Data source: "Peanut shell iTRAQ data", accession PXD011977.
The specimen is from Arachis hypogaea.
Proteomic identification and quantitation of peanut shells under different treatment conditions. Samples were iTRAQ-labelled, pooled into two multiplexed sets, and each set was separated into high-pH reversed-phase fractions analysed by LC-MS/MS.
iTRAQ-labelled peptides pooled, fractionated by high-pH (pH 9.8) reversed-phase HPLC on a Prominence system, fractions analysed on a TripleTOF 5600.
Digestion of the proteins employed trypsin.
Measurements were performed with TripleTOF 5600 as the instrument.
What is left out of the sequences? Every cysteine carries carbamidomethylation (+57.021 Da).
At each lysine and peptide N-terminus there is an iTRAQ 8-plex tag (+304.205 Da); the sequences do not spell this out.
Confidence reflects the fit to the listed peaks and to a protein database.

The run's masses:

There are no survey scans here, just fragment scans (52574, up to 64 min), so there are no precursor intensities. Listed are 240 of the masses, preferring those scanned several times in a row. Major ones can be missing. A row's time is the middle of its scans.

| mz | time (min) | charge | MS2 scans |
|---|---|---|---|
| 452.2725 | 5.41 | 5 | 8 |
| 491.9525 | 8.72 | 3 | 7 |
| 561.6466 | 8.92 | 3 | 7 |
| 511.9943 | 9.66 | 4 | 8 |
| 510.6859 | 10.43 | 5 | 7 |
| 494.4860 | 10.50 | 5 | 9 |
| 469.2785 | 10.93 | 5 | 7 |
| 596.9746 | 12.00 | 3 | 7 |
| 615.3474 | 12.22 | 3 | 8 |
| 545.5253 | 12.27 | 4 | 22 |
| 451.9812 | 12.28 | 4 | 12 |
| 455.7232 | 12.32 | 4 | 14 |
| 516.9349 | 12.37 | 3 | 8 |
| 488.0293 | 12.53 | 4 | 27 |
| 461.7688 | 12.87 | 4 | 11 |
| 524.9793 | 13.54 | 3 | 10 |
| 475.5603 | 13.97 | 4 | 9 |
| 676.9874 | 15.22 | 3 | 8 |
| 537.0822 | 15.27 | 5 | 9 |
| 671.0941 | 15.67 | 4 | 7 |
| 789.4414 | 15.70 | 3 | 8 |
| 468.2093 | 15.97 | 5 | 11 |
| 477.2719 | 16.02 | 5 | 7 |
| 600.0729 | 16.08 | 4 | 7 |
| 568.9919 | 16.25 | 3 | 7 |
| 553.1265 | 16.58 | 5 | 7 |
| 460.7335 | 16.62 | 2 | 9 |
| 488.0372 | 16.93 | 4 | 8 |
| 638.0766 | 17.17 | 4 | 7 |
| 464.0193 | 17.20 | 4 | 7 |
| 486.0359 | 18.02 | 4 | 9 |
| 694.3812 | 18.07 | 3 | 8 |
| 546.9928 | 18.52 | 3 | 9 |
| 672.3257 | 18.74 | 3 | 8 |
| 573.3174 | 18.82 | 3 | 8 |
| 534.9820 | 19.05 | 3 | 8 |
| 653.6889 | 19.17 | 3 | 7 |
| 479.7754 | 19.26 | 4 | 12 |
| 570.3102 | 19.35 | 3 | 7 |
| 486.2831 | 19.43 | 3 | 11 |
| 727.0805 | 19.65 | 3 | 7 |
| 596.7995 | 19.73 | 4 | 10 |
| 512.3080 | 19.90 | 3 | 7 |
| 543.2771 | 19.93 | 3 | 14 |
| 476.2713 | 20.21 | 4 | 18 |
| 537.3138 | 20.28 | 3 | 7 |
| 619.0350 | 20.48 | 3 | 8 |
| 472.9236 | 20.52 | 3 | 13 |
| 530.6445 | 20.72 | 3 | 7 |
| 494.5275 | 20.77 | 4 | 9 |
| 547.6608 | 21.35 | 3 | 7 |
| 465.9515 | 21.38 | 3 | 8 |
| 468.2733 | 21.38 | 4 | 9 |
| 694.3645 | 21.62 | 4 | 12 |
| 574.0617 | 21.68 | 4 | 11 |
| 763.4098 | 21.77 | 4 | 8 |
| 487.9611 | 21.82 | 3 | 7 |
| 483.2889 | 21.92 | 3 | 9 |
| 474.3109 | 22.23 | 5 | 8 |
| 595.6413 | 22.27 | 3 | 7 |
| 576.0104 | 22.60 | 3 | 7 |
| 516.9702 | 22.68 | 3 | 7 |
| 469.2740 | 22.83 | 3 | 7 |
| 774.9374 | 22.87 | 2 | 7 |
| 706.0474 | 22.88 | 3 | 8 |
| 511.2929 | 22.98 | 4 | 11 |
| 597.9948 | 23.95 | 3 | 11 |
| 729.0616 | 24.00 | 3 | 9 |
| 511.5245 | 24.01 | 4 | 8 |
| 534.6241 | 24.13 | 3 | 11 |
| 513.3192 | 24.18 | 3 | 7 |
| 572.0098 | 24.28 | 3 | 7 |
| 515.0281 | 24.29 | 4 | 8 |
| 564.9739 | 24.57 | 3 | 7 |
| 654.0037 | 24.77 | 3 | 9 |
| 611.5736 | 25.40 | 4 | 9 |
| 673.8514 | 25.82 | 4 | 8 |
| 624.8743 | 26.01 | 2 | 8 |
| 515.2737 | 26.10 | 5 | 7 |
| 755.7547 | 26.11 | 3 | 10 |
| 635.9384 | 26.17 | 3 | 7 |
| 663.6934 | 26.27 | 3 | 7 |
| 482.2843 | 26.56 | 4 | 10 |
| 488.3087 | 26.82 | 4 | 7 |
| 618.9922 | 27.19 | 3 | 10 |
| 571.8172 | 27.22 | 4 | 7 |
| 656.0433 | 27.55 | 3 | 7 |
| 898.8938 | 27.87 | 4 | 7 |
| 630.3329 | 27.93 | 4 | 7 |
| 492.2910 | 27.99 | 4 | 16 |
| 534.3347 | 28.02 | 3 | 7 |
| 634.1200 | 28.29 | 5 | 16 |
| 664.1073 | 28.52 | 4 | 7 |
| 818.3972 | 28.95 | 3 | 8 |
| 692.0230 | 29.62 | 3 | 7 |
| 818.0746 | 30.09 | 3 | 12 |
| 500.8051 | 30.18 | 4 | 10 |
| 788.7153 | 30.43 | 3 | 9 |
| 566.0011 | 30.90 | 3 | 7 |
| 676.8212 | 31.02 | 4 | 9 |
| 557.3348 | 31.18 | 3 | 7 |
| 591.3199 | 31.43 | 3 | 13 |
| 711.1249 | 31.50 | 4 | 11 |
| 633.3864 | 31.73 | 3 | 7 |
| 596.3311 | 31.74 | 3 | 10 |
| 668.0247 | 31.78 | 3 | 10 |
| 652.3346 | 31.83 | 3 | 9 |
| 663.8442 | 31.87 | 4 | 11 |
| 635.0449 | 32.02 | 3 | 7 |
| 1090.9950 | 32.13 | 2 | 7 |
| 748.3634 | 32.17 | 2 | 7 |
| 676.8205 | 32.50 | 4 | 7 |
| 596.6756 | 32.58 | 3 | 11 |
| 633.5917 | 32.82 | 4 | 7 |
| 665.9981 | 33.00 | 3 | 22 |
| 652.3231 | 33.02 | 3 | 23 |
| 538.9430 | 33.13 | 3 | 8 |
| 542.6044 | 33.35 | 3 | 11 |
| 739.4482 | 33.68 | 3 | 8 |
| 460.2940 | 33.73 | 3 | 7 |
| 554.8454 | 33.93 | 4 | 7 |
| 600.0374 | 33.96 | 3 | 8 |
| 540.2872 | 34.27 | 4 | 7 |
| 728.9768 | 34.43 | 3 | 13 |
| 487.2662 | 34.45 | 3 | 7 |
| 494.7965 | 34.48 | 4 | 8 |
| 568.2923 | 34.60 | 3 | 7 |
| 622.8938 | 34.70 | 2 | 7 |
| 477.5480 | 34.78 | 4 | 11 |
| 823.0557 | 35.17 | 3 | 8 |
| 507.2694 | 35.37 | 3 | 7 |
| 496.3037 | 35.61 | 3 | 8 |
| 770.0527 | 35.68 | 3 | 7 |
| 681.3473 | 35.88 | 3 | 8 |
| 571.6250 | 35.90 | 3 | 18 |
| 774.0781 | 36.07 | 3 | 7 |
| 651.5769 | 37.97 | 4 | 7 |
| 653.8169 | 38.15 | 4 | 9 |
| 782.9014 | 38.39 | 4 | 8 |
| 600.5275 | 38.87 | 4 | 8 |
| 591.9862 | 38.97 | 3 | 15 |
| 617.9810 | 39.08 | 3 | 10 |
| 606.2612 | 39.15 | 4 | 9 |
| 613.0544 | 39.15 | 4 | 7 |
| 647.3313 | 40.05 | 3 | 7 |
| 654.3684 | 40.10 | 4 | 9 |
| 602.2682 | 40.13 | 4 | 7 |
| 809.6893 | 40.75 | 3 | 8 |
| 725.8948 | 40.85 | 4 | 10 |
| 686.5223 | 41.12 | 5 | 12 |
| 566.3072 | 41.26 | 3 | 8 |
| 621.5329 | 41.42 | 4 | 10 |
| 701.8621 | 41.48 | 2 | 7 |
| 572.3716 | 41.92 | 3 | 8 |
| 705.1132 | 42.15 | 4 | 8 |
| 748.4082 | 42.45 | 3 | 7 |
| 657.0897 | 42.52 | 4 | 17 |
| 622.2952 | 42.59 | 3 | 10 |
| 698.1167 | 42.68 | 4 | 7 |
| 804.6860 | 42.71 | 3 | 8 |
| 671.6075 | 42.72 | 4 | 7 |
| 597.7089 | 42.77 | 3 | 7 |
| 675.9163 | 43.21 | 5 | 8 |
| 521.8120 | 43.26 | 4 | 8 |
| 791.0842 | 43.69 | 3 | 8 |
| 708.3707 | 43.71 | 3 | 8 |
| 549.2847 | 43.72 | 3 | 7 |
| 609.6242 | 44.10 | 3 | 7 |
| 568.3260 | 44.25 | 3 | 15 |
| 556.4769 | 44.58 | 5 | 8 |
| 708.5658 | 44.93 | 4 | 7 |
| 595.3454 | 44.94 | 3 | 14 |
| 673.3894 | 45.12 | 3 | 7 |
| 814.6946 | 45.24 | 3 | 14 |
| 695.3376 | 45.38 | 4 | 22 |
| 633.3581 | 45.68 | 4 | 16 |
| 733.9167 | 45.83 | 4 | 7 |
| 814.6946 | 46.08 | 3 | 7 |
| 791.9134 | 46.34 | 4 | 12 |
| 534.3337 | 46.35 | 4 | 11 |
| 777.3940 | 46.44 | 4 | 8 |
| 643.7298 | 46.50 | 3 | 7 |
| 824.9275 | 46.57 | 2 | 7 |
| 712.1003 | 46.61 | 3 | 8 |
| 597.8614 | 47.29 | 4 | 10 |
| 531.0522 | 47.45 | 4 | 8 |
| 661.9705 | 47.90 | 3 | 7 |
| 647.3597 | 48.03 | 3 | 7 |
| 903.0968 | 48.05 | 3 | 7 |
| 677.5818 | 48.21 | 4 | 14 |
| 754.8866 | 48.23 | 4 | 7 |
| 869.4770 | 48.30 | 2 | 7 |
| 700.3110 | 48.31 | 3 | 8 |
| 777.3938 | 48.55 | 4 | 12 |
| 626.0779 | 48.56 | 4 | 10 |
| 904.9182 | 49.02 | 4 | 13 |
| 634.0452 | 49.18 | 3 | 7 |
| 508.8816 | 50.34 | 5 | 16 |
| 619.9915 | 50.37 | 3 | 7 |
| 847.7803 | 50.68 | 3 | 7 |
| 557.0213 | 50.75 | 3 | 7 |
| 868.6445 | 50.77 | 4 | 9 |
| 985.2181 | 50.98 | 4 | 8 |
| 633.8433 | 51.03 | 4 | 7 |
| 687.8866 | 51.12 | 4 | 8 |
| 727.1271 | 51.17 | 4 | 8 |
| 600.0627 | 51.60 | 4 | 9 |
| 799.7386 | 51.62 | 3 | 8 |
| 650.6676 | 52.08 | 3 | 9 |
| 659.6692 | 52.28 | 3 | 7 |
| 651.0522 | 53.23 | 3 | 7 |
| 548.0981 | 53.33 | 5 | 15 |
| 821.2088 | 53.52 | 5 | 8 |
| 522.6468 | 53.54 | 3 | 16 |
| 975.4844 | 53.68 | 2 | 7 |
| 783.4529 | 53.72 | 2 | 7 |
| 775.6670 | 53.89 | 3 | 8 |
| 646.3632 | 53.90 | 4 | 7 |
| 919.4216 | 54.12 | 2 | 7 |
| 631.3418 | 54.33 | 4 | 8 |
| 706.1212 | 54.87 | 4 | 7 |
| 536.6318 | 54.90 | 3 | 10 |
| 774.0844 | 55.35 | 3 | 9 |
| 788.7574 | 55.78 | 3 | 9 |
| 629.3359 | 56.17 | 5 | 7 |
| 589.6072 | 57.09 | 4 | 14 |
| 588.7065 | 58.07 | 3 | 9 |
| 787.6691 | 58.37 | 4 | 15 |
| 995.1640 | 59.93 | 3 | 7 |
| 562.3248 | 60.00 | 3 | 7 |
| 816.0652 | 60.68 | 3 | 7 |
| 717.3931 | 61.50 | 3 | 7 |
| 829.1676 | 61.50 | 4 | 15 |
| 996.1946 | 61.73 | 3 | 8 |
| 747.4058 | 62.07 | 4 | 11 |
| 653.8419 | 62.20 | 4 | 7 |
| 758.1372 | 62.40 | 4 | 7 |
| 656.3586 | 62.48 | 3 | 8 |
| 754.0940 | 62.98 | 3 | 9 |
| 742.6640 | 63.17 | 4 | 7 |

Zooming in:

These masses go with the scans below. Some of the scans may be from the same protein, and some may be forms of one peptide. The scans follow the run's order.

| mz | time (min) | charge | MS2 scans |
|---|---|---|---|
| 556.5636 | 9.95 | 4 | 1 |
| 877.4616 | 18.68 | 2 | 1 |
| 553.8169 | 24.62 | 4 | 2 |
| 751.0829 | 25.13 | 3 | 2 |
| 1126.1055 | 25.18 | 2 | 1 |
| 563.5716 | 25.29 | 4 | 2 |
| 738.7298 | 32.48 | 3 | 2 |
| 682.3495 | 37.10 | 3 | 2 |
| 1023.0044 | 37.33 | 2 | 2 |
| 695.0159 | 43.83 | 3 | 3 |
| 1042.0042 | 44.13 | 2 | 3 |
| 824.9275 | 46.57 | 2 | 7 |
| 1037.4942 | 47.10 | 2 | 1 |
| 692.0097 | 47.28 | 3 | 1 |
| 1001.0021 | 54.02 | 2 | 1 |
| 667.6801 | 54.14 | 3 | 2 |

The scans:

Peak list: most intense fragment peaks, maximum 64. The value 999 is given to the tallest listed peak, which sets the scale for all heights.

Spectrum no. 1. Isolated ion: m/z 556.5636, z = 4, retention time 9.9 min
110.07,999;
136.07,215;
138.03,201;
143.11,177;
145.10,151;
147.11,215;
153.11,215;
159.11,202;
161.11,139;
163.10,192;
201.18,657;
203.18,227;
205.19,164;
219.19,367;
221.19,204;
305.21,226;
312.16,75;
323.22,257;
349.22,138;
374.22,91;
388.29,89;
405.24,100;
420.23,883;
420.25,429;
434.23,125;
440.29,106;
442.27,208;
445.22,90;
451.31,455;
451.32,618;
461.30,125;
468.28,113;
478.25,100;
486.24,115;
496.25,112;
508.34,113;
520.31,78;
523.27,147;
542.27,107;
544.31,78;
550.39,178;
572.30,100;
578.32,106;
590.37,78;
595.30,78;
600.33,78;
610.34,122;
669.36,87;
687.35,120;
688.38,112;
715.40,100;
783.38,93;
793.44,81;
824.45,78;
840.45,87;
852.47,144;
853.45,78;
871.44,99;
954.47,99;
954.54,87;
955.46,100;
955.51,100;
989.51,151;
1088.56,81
ID: DPPTHHVGIDVNSVK
Match confidence: 99%
Protein: Legume lectin domain-containing protein (Ahy_A09g041436, A0A445BCS4)
Identified fragments: 451.32 y1, 550.39 y2, 420.23 b1, 715.40 b4, 852.47 b5, 989.51 b6, 1088.56 b7, 687.35 b10²⁺, 110.07 imm(H), 305.21 tag ion

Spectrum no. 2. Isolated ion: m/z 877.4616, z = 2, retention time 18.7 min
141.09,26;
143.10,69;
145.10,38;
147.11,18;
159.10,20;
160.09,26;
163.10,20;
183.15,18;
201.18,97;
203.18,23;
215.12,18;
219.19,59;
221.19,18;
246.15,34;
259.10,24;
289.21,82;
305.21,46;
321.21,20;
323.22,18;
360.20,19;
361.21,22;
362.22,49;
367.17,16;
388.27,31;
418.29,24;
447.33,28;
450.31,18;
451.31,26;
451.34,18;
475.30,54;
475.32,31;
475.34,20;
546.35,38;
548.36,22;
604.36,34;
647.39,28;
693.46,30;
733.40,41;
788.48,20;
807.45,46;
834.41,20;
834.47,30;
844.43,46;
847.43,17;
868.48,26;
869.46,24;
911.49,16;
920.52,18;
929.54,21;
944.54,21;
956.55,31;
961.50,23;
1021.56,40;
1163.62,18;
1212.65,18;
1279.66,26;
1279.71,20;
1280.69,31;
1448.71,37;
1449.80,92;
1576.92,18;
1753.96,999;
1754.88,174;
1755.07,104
ID: DLAENNKDAR
Match confidence: 90%
Protein: Stilbene synthase 1 (P20178)
Identified fragments: 246.15 y2, 1021.56 y6, 604.36 b3, 733.40 b4, 847.43 b5, 961.50 b6, 868.48 prec-H2O²⁺, 1753.96 prec, 305.21 tag ion

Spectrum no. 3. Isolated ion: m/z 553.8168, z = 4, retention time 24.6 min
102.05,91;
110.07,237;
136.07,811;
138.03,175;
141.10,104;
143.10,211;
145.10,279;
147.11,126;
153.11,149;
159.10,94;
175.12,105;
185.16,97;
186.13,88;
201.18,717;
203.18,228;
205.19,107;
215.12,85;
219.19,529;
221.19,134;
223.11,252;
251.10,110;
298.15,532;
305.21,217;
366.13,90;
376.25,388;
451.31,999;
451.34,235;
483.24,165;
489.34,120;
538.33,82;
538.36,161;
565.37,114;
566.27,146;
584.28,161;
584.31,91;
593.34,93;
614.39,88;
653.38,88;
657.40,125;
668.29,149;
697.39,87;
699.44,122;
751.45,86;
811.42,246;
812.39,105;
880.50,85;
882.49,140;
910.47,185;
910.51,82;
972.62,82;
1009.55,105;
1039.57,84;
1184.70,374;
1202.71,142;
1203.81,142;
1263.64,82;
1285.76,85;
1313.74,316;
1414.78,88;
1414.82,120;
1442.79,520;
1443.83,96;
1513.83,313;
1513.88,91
ID: ALLDRVPDEEAFTK
Match confidence: 99%
Protein: Protein arginine N-methyltransferase (Ahy_B08g089626, A0A444XYC2)
Identified fragments: 451.31 y1, 699.44 y3, 376.25 b1, 489.34 b2, 972.62 b6, 1184.70 b8, 1313.74 b9, 1442.79 b10, 1513.83 b11, 882.49 y5-NH3, 1285.76 a9, 305.21 tag ion

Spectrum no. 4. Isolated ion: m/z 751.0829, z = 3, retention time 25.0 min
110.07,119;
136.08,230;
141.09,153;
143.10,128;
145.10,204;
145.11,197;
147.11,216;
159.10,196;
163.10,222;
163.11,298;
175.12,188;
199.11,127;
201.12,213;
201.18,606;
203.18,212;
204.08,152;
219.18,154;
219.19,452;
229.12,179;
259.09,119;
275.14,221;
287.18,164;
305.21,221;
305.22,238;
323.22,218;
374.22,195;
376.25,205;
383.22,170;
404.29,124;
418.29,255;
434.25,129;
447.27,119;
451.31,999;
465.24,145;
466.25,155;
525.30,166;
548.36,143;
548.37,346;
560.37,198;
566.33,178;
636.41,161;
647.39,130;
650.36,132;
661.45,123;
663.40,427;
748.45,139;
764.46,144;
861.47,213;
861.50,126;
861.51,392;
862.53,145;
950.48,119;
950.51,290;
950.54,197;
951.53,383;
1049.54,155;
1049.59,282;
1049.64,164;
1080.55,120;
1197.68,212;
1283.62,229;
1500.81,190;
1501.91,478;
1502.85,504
ID: AALSTSDVVELPTPDK
Match confidence: 99%
Protein: Protein HHL1 (Ahy_A10g050525, A0A445B9J3)
Identified fragments: 451.31 y1, 566.33 y2, 663.40 y3, 764.46 y4, 861.50 y5, 376.25 b1, 560.37 b3, 748.45 b5, 950.51 b7, 1049.59 b8

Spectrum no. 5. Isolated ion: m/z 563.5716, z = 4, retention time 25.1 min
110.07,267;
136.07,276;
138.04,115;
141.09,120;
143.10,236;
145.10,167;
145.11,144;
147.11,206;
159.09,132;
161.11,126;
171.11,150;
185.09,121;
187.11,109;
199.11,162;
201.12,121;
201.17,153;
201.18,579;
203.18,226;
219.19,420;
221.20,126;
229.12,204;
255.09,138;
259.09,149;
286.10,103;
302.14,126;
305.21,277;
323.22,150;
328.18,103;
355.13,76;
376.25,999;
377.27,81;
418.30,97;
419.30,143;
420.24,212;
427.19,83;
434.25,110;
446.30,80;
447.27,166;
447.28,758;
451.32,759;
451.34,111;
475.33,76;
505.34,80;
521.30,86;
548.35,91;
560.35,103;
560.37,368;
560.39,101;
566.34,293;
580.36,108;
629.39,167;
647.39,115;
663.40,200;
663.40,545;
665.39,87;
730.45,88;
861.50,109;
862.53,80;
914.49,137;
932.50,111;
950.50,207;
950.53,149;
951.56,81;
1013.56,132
The same neutral mass as scan 4, in a different charge state and at about the same time. The peaks in common include that scan's b1, b3, b7, y1, y2, y3 and y5.
ID: AALSTSDVVELPTPDK
Match confidence: 99%
Protein: Protein HHL1 (Ahy_A10g050525, A0A445B9J3)
Identified fragments: 451.32 y1, 566.34 y2, 663.40 y3, 861.50 y5, 376.25 b1, 447.28 b2, 560.37 b3, 950.50 b7, 629.39 b4-H2O, 730.45 b5-H2O, 932.50 b7-H2O, 419.30 a2, 302.14 int SDV, 328.18 int VVE, 305.21 tag ion

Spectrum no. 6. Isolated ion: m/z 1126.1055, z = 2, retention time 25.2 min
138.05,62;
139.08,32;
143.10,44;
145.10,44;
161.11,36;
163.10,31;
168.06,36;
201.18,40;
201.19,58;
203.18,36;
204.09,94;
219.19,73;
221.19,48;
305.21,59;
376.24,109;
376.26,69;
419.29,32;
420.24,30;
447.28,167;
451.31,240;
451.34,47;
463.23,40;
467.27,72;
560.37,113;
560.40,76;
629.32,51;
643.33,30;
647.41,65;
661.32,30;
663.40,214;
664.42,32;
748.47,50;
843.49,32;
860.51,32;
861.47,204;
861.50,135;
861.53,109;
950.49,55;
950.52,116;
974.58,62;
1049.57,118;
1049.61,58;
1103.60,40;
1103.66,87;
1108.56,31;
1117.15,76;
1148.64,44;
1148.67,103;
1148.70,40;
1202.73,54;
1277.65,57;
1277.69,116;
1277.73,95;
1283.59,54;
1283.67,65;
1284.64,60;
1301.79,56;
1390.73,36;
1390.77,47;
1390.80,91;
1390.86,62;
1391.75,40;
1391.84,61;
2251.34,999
Same neutral mass as scan 4, at another charge and at about the same time. Recurring here: that scan's b1, b3, b7, y1, y3 and y5.
ID: AALSTSDVVELPTPDK
Match confidence: 99%
Protein: Protein HHL1 (Ahy_A10g050525, A0A445B9J3)
Identified fragments: 451.31 y1, 663.40 y3, 861.50 y5, 974.58 y6, 1103.60 y7, 376.24 b1, 447.28 b2, 560.37 b3, 647.41 b4, 950.52 b7, 1049.57 b8, 1148.64 b9, 1277.69 b10, 1390.77 b11, 843.49 y5-H2O, 419.29 a2, 1117.15 prec-H2O²⁺

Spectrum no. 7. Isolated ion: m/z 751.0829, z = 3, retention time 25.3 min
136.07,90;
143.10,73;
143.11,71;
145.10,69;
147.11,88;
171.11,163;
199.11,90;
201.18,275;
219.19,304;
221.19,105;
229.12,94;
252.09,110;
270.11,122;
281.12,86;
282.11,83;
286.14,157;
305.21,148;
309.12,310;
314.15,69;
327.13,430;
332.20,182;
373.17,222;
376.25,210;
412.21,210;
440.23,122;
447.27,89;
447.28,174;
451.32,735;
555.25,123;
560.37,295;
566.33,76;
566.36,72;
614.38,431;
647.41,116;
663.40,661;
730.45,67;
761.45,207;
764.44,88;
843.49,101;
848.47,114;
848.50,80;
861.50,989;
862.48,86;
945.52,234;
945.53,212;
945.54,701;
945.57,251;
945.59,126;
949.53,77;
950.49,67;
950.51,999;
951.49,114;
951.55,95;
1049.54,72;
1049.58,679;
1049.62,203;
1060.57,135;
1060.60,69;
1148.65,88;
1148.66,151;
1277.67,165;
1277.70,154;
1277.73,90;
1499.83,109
The same precursor as scan 4 and at about the same time. Recurring here: scan 4's b1, b3, b7, b8, y1, y3, y4 and y5.
ID: AALSTSDVVELPTPDK
Match confidence: 99%
Protein: Protein HHL1 (Ahy_A10g050525, A0A445B9J3)
Identified fragments: 451.32 y1, 566.36 y2, 663.40 y3, 332.20 y3²⁺, 764.44 y4, 861.50 y5, 376.25 b1, 447.28 b2, 560.37 b3, 647.41 b4, 950.51 b7, 1049.58 b8, 1148.65 b9, 1277.70 b10, 843.49 y5-H2O, 730.45 b5-H2O, 171.11 int PT-CO, 199.11 int PT, 229.12 int VE, 305.21 tag ion

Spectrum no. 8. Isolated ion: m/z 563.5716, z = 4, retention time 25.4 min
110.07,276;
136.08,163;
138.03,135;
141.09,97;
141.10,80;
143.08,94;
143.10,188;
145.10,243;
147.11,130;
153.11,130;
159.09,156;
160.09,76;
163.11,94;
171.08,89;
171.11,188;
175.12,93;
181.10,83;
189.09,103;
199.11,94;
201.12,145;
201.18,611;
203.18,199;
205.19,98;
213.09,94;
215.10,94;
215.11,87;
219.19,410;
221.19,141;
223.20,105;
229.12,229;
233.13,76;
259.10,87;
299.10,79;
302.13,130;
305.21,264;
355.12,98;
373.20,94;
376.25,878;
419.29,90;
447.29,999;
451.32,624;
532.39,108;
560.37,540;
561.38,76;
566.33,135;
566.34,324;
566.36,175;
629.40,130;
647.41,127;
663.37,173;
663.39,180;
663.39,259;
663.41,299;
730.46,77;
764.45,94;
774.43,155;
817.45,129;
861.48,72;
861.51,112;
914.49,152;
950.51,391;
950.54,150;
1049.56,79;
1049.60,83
The same precursor as scan 5 and at about the same time. The peaks in common include that scan's b1, b2, b3, b7, y1, y2, y3 and y5.
ID: AALSTSDVVELPTPDK
Match confidence: 99%
Protein: Protein HHL1 (Ahy_A10g050525, A0A445B9J3)
Identified fragments: 451.32 y1, 566.34 y2, 663.39 y3, 764.45 y4, 861.51 y5, 376.25 b1, 447.29 b2, 560.37 b3, 647.41 b4, 950.51 b7, 1049.56 b8, 629.40 b4-H2O, 419.29 a2, 302.13 int SDV, 373.20 int ALST, 305.21 tag ion

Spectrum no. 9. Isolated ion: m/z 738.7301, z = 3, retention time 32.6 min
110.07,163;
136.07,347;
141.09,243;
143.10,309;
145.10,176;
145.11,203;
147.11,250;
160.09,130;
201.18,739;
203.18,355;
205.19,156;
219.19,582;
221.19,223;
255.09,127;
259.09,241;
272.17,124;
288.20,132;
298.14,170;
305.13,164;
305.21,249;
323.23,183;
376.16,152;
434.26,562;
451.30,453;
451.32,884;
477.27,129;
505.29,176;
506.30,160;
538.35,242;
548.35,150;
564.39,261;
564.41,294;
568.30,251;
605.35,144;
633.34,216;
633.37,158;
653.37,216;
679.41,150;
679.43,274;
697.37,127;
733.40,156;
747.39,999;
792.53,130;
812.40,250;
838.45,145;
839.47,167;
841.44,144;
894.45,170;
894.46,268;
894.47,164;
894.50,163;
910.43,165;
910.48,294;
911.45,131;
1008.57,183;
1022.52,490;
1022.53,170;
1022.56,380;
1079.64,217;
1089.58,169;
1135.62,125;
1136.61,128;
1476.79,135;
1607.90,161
ID: EAQNFQLASELDLK
Match confidence: 99%
Protein: Signal recognition particle subunit SRP72 (Ahy_A03g010191, A0A445DLV0)
Identified fragments: 451.32 y1, 564.41 y2, 679.43 y3, 1008.57 y6, 1079.64 y7, 434.26 b1, 505.29 b2, 633.34 b3, 747.39 b4, 894.46 b5, 1022.52 b6, 1135.62 b7, 605.35 a3, 305.21 tag ion

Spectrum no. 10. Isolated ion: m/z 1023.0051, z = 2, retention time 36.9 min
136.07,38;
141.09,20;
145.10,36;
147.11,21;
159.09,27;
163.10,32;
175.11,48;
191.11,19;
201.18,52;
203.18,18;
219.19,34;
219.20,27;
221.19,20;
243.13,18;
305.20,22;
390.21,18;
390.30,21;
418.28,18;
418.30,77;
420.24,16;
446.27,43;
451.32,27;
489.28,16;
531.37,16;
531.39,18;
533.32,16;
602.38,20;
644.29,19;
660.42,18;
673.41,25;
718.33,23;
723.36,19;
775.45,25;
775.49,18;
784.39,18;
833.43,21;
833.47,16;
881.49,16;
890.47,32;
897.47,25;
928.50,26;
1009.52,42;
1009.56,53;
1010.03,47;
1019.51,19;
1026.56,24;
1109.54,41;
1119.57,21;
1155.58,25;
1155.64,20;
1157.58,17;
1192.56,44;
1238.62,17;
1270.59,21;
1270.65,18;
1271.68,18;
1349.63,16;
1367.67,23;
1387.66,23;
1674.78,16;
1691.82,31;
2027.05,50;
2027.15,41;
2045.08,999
ID: LLEDDEVGFAYVSQR
Match confidence: 90%
Protein: Anthranilate phosphoribosyltransferase (Ahy_A03g011145, A0A445DPT5)
Identified fragments: 175.11 y1, 390.21 y3, 489.28 y4, 1155.58 y10, 1270.59 y11, 418.30 b1, 531.37 b2, 660.42 b3, 775.45 b4, 890.47 b5, 1019.51 b6, 1009.52 y9-NH3, 1157.58 b8-H2O, 390.30 a1, 136.07 imm(Y)

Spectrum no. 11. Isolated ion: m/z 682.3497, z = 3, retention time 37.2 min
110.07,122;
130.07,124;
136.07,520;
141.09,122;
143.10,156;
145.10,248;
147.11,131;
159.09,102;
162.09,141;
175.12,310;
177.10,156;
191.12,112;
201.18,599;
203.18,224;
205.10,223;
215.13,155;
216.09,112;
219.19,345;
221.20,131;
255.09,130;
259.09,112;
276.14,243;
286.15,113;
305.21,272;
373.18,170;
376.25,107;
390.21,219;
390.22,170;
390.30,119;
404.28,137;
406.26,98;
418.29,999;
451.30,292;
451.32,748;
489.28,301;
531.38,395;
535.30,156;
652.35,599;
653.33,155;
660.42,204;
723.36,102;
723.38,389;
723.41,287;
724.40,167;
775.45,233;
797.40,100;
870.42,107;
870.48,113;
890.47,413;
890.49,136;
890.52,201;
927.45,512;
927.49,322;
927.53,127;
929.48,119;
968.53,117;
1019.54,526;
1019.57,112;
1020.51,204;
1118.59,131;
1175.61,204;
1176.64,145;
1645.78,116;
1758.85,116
The same neutral mass as scan 10, at another charge and at about the same time. Recurring here: scan 10's b1, b2, b3, b4, b5, y1, y3 and y4.
ID: LLEDDEVGFAYVSQR
Match confidence: 99%
Protein: Anthranilate phosphoribosyltransferase (Ahy_A03g011145, A0A445DPT5)
Identified fragments: 175.12 y1, 390.21 y3, 489.28 y4, 652.35 y5, 723.38 y6, 927.45 y8, 418.29 b1, 531.38 b2, 660.42 b3, 775.45 b4, 890.47 b5, 1019.54 b6, 1118.59 b7, 1175.61 b8, 286.15 y2-NH3, 373.18 y3-NH3, 390.30 a1, 205.10 int GF, 276.14 int GFA, 136.07 imm(Y)

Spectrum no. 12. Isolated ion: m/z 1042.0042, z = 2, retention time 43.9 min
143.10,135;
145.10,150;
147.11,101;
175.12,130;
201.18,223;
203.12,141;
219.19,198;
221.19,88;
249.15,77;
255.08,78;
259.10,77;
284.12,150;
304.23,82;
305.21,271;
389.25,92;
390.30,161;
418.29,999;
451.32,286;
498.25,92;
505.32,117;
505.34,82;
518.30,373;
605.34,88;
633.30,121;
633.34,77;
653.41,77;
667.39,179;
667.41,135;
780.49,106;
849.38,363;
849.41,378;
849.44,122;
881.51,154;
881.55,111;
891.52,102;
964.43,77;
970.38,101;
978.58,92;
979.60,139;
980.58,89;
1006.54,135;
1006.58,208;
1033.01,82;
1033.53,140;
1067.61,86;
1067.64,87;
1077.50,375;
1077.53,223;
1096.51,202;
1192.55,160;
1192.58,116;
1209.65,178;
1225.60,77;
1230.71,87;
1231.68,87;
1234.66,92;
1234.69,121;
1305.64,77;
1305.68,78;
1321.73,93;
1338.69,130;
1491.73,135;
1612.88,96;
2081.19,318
ID: ISSWIDLDSEDETIR
Match confidence: 99%
Protein: Protein arginine N-methyltransferase (Ahy_B08g089626, A0A444XYC2)
Identified fragments: 175.12 y1, 389.25 y3, 518.30 y4, 849.38 y7, 964.43 y8, 1077.50 y9, 1192.55 y10, 1491.73 y12, 418.29 b1, 505.34 b2, 891.52 b5, 1006.54 b6, 1234.66 b8, 390.30 a1, 1033.01 prec-H2O²⁺, 1033.53 prec-NH3²⁺, 305.21 tag ion

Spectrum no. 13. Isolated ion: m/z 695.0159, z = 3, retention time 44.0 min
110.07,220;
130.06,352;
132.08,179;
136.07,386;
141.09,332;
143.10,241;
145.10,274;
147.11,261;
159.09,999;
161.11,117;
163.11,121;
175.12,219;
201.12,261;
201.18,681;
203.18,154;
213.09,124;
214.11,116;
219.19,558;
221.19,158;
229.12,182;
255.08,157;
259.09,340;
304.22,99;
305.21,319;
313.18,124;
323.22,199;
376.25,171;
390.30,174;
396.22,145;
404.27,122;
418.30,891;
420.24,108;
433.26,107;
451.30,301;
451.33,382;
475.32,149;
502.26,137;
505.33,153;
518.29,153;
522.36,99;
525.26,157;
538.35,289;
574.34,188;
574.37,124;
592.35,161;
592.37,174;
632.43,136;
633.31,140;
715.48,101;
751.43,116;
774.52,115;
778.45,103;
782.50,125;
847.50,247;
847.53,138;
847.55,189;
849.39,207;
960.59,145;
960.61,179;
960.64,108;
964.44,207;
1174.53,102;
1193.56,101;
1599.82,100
The same neutral mass as scan 12, in a different charge state and at about the same time. Recurring here: scan 12's b1, b2, y1, y4, y7 and y8.
ID: ISSWIDLDSEDETIR
Match confidence: 99%
Protein: Protein arginine N-methyltransferase (Ahy_B08g089626, A0A444XYC2)
Identified fragments: 175.12 y1, 518.29 y4, 633.31 y5, 849.39 y7, 964.44 y8, 418.30 b1, 505.33 b2, 592.35 b3, 778.45 b4, 1174.53 y10-H2O, 574.34 b3-H2O, 390.30 a1, 159.09 imm(W), 305.21 tag ion

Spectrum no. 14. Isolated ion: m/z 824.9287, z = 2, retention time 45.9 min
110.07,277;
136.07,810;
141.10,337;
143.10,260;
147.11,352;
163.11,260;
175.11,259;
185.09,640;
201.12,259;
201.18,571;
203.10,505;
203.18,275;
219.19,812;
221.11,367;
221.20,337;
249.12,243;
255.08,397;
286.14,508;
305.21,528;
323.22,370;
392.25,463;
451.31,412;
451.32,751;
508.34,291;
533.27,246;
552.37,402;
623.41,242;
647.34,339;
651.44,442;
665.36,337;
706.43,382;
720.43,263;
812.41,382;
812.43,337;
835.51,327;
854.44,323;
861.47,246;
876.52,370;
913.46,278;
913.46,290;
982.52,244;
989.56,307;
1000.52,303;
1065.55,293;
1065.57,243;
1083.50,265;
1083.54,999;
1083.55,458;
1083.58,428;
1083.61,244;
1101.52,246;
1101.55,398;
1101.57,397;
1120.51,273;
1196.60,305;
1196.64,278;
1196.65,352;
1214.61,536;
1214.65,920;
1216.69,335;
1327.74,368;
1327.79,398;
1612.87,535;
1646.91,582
ID: SWSFTSTLITTT
Match confidence: 99%
Protein: Legume lectin domain-containing protein (Ahy_A09g041436, A0A445BCS4)
Identified fragments: 221.11 y2, 392.25 b1, 665.36 b3, 812.43 b4, 913.46 b5, 1000.52 b6, 1101.55 b7, 1214.65 b8, 1327.74 b9, 647.34 b3-H2O, 982.52 b6-H2O, 1083.54 b7-H2O, 1196.64 b8-H2O

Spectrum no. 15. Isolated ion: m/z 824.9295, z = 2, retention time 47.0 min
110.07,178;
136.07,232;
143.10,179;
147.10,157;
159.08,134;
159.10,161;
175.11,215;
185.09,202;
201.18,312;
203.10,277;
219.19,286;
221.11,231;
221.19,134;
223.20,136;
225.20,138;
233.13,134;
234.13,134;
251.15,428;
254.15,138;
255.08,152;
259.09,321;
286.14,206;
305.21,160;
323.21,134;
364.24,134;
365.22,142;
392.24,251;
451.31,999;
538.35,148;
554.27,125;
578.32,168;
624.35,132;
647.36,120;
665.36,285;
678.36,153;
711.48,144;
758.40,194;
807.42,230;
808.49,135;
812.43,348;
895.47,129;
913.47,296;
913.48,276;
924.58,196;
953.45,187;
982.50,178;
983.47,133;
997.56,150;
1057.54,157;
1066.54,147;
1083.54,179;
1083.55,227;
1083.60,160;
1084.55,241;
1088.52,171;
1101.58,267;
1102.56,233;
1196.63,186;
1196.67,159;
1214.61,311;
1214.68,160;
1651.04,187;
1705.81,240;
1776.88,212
Same precursor as scan 14. The peaks in common include that scan's b1, b3, b4, b5 and y2.
ID: SWSFTSTLITTT
Match confidence: 99%
Protein: Legume lectin domain-containing protein (Ahy_A09g041436, A0A445BCS4)
Identified fragments: 221.11 y2, 392.24 b1, 578.32 b2, 665.36 b3, 812.43 b4, 913.47 b5, 1214.61 b8, 203.10 y2-H2O, 647.36 b3-H2O, 895.47 b5-H2O, 982.50 b6-H2O, 1083.54 b7-H2O, 1196.63 b8-H2O, 1084.55 b7-H2O+i

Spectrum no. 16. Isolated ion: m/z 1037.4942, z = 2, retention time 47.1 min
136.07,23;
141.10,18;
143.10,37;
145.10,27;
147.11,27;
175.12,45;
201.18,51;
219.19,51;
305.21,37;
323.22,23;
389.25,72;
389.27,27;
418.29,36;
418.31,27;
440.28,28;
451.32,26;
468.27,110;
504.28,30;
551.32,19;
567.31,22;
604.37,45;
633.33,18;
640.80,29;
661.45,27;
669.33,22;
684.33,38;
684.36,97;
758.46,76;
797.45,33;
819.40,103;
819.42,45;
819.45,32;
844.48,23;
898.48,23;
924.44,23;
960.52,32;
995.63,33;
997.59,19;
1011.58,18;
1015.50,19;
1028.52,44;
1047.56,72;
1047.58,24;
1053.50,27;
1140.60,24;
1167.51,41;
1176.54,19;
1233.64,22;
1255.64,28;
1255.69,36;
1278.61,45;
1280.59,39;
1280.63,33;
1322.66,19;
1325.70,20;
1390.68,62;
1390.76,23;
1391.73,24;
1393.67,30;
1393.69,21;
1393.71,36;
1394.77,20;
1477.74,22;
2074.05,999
ID: YTDITLEDWEDTLR
Match confidence: 99%
Protein: DNA-directed RNA polymerase subunit (Ahy_A02g007728, A0A445EDP3)
Identified fragments: 175.12 y1, 389.25 y3, 504.28 y4, 819.40 y6, 1176.54 y9, 1390.68 y11, 468.27 b1, 684.36 b3, 797.45 b4, 898.48 b5, 1011.58 b6, 1140.60 b7, 1255.64 b8, 551.32 b2-H2O, 440.28 a1, 1028.52 prec-H2O²⁺, 136.07 imm(Y), 305.21 tag ion

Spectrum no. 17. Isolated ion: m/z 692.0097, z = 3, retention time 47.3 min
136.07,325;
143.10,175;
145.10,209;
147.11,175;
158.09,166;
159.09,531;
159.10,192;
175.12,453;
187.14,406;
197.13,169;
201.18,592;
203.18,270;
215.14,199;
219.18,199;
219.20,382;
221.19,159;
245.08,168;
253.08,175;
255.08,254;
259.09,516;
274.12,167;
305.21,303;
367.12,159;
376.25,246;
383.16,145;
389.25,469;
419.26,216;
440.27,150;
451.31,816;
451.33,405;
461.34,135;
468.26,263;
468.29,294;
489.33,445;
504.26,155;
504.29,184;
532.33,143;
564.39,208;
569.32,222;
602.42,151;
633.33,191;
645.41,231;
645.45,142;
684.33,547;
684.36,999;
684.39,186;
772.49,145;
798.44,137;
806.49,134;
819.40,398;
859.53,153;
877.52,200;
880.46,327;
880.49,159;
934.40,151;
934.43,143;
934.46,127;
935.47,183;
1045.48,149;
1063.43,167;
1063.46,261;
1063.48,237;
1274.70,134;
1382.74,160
The same neutral mass as scan 16, at another charge and at about the same time. Recurring here: scan 16's b3, y1, y3 and y6.
ID: YTDITLEDWEDTLR
Match confidence: 99%
Protein: DNA-directed RNA polymerase subunit (Ahy_A02g007728, A0A445EDP3)
Identified fragments: 175.12 y1, 389.25 y3, 819.40 y6, 934.43 y7, 1063.46 y8, 569.32 b2, 684.36 b3, 880.46 b5-H2O, 440.27 a1, 136.07 imm(Y)

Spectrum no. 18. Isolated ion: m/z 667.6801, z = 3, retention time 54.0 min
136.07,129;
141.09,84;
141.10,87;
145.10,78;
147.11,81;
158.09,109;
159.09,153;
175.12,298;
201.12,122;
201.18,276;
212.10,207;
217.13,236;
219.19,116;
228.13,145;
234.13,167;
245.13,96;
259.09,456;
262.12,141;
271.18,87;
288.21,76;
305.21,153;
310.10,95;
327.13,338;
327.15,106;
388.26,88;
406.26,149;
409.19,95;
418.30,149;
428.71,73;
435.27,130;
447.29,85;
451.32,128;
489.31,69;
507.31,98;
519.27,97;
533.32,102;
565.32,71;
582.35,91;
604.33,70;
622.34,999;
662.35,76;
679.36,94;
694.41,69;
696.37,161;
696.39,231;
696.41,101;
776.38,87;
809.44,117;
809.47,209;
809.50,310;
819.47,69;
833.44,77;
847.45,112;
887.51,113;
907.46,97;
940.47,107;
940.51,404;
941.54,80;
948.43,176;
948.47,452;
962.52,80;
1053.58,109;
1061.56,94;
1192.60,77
ID: TTDPNDIMLNFFLR
Match confidence: 50%
Alternative assignments: TTDPNDIMLNFFIR 50%
Protein: Glycosyltransferase (Ahy_A06g030587, A0A445CWT8)
Identified fragments under the best match: 175.12 y1, 288.21 y2, 435.27 y3, 582.35 y4, 696.39 y5, 809.47 y6, 940.51 y7, 1053.58 y8, 406.26 b1, 507.31 b2, 622.34 b3, 833.44 b5, 948.47 b6, 1061.56 b7, 1192.60 b8, 158.09 y1-NH3, 271.18 y2-NH3, 565.32 y4-NH3, 679.36 y5-NH3, 604.33 b3-H2O, 327.13 int DPN, 409.19 int NFF

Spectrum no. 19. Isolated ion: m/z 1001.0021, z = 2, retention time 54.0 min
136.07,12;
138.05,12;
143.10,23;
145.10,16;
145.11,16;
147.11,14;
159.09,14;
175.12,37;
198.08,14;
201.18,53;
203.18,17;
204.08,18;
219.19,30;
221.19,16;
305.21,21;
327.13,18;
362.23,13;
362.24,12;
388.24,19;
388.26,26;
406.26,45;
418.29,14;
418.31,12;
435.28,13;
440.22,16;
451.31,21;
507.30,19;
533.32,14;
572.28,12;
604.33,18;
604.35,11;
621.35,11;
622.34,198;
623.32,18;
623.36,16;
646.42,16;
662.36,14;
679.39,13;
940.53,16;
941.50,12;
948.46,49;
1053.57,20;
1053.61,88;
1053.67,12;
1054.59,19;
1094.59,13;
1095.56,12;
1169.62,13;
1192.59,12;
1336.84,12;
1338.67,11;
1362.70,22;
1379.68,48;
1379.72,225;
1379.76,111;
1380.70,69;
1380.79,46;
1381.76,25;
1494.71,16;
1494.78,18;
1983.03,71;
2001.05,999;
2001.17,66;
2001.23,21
ID: TTDPNDIMLNFFLR
Match confidence: 50%
Alternative assignments: TTDPNDIMLNFFIR 50%
Protein: Glycosyltransferase (Ahy_A06g030587, A0A445CWT8)
Identified fragments under the best match: 175.12 y1, 435.28 y3, 1053.61 y8, 1379.72 y11, 1494.71 y12, 406.26 b1, 507.30 b2, 622.34 b3, 948.46 b6, 1192.59 b8, 1362.70 y11-NH3, 604.33 b3-H2O, 2001.05 prec, 327.13 int DPN, 440.22 int PNDI, 305.21 tag ion

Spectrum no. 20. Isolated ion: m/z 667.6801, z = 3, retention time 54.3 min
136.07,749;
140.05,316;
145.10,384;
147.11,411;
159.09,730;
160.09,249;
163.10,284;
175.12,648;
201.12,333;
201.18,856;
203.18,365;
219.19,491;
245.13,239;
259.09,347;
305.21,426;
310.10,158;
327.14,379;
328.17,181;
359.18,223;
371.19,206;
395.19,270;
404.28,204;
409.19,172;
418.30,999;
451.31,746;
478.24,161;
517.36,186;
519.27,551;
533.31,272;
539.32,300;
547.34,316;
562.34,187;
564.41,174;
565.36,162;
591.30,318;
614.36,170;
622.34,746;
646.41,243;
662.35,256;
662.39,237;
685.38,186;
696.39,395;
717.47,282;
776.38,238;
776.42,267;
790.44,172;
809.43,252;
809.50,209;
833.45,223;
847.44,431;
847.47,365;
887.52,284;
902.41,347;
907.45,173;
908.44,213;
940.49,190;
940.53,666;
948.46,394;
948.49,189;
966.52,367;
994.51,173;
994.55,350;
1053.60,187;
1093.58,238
ID: TTDPNDIMLNFFLR
Match confidence: 45%
Alternative assignments: TTDPNDIMLNFFIR 45%
Protein: Glycosyltransferase (Ahy_A06g030587, A0A445CWT8)
Identified fragments under the best match: 175.12 y1, 696.39 y5, 940.49 y7, 1053.60 y8, 622.34 b3, 948.46 b6

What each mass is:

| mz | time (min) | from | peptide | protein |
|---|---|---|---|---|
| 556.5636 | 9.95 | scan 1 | DPPTHHVGIDVNSVK | Legume lectin domain-containing protein (A0A445BCS4) |
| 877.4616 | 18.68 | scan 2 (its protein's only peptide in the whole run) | DLAENNKDAR | Stilbene synthase 1 (P20178) (rests on one peptide) |
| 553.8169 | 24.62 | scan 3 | ALLDRVPDEEAFTK | Protein arginine N-methyltransferase (A0A444XYC2) |
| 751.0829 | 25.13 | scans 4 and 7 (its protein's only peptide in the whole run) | AALSTSDVVELPTPDK | Protein HHL1 (A0A445B9J3) (rests on one peptide) |
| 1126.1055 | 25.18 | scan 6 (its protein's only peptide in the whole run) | AALSTSDVVELPTPDK | Protein HHL1 (A0A445B9J3) (rests on one peptide) |
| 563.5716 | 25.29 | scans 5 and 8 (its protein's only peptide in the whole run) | AALSTSDVVELPTPDK | Protein HHL1 (A0A445B9J3) (rests on one peptide) |
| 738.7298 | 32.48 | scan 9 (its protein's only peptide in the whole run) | EAQNFQLASELDLK | Signal recognition particle subunit SRP72 (A0A445DLV0) (rests on one peptide) |
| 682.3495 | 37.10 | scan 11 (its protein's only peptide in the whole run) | LLEDDEVGFAYVSQR | Anthranilate phosphoribosyltransferase (A0A445DPT5) (rests on one peptide) |
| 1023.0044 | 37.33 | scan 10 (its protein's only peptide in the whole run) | LLEDDEVGFAYVSQR | Anthranilate phosphoribosyltransferase (A0A445DPT5) (rests on one peptide) |
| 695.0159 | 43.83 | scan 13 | ISSWIDLDSEDETIR | Protein arginine N-methyltransferase (A0A444XYC2) |
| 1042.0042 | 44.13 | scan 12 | ISSWIDLDSEDETIR | Protein arginine N-methyltransferase (A0A444XYC2) |
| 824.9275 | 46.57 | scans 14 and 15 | SWSFTSTLITTT | Legume lectin domain-containing protein (A0A445BCS4) |
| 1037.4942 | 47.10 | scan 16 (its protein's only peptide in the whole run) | YTDITLEDWEDTLR | DNA-directed RNA polymerase subunit (A0A445EDP3) (rests on one peptide) |
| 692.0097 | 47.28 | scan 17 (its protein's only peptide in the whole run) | YTDITLEDWEDTLR | DNA-directed RNA polymerase subunit (A0A445EDP3) (rests on one peptide) |
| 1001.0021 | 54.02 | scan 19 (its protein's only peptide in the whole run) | TTDPNDIMLNFFLR (I or L uncertain) | Glycosyltransferase (A0A445CWT8) (rests on one peptide) |
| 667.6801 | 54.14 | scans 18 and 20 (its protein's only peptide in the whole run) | TTDPNDIMLNFFLR (I or L uncertain) | Glycosyltransferase (A0A445CWT8) (rests on one peptide) |

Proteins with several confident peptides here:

- Scans 1, 14 and 15: 2 peptides of Legume lectin domain-containing protein (Ahy_A09g041436, A0A445BCS4). These scans cover residues 157-171 and 247-258 of its 276 residues.
- Scans 3, 12 and 13: 2 peptides of Protein arginine N-methyltransferase (Ahy_B08g089626, A0A444XYC2). These scans cover residues 88-102 and 354-367 of its 646 residues.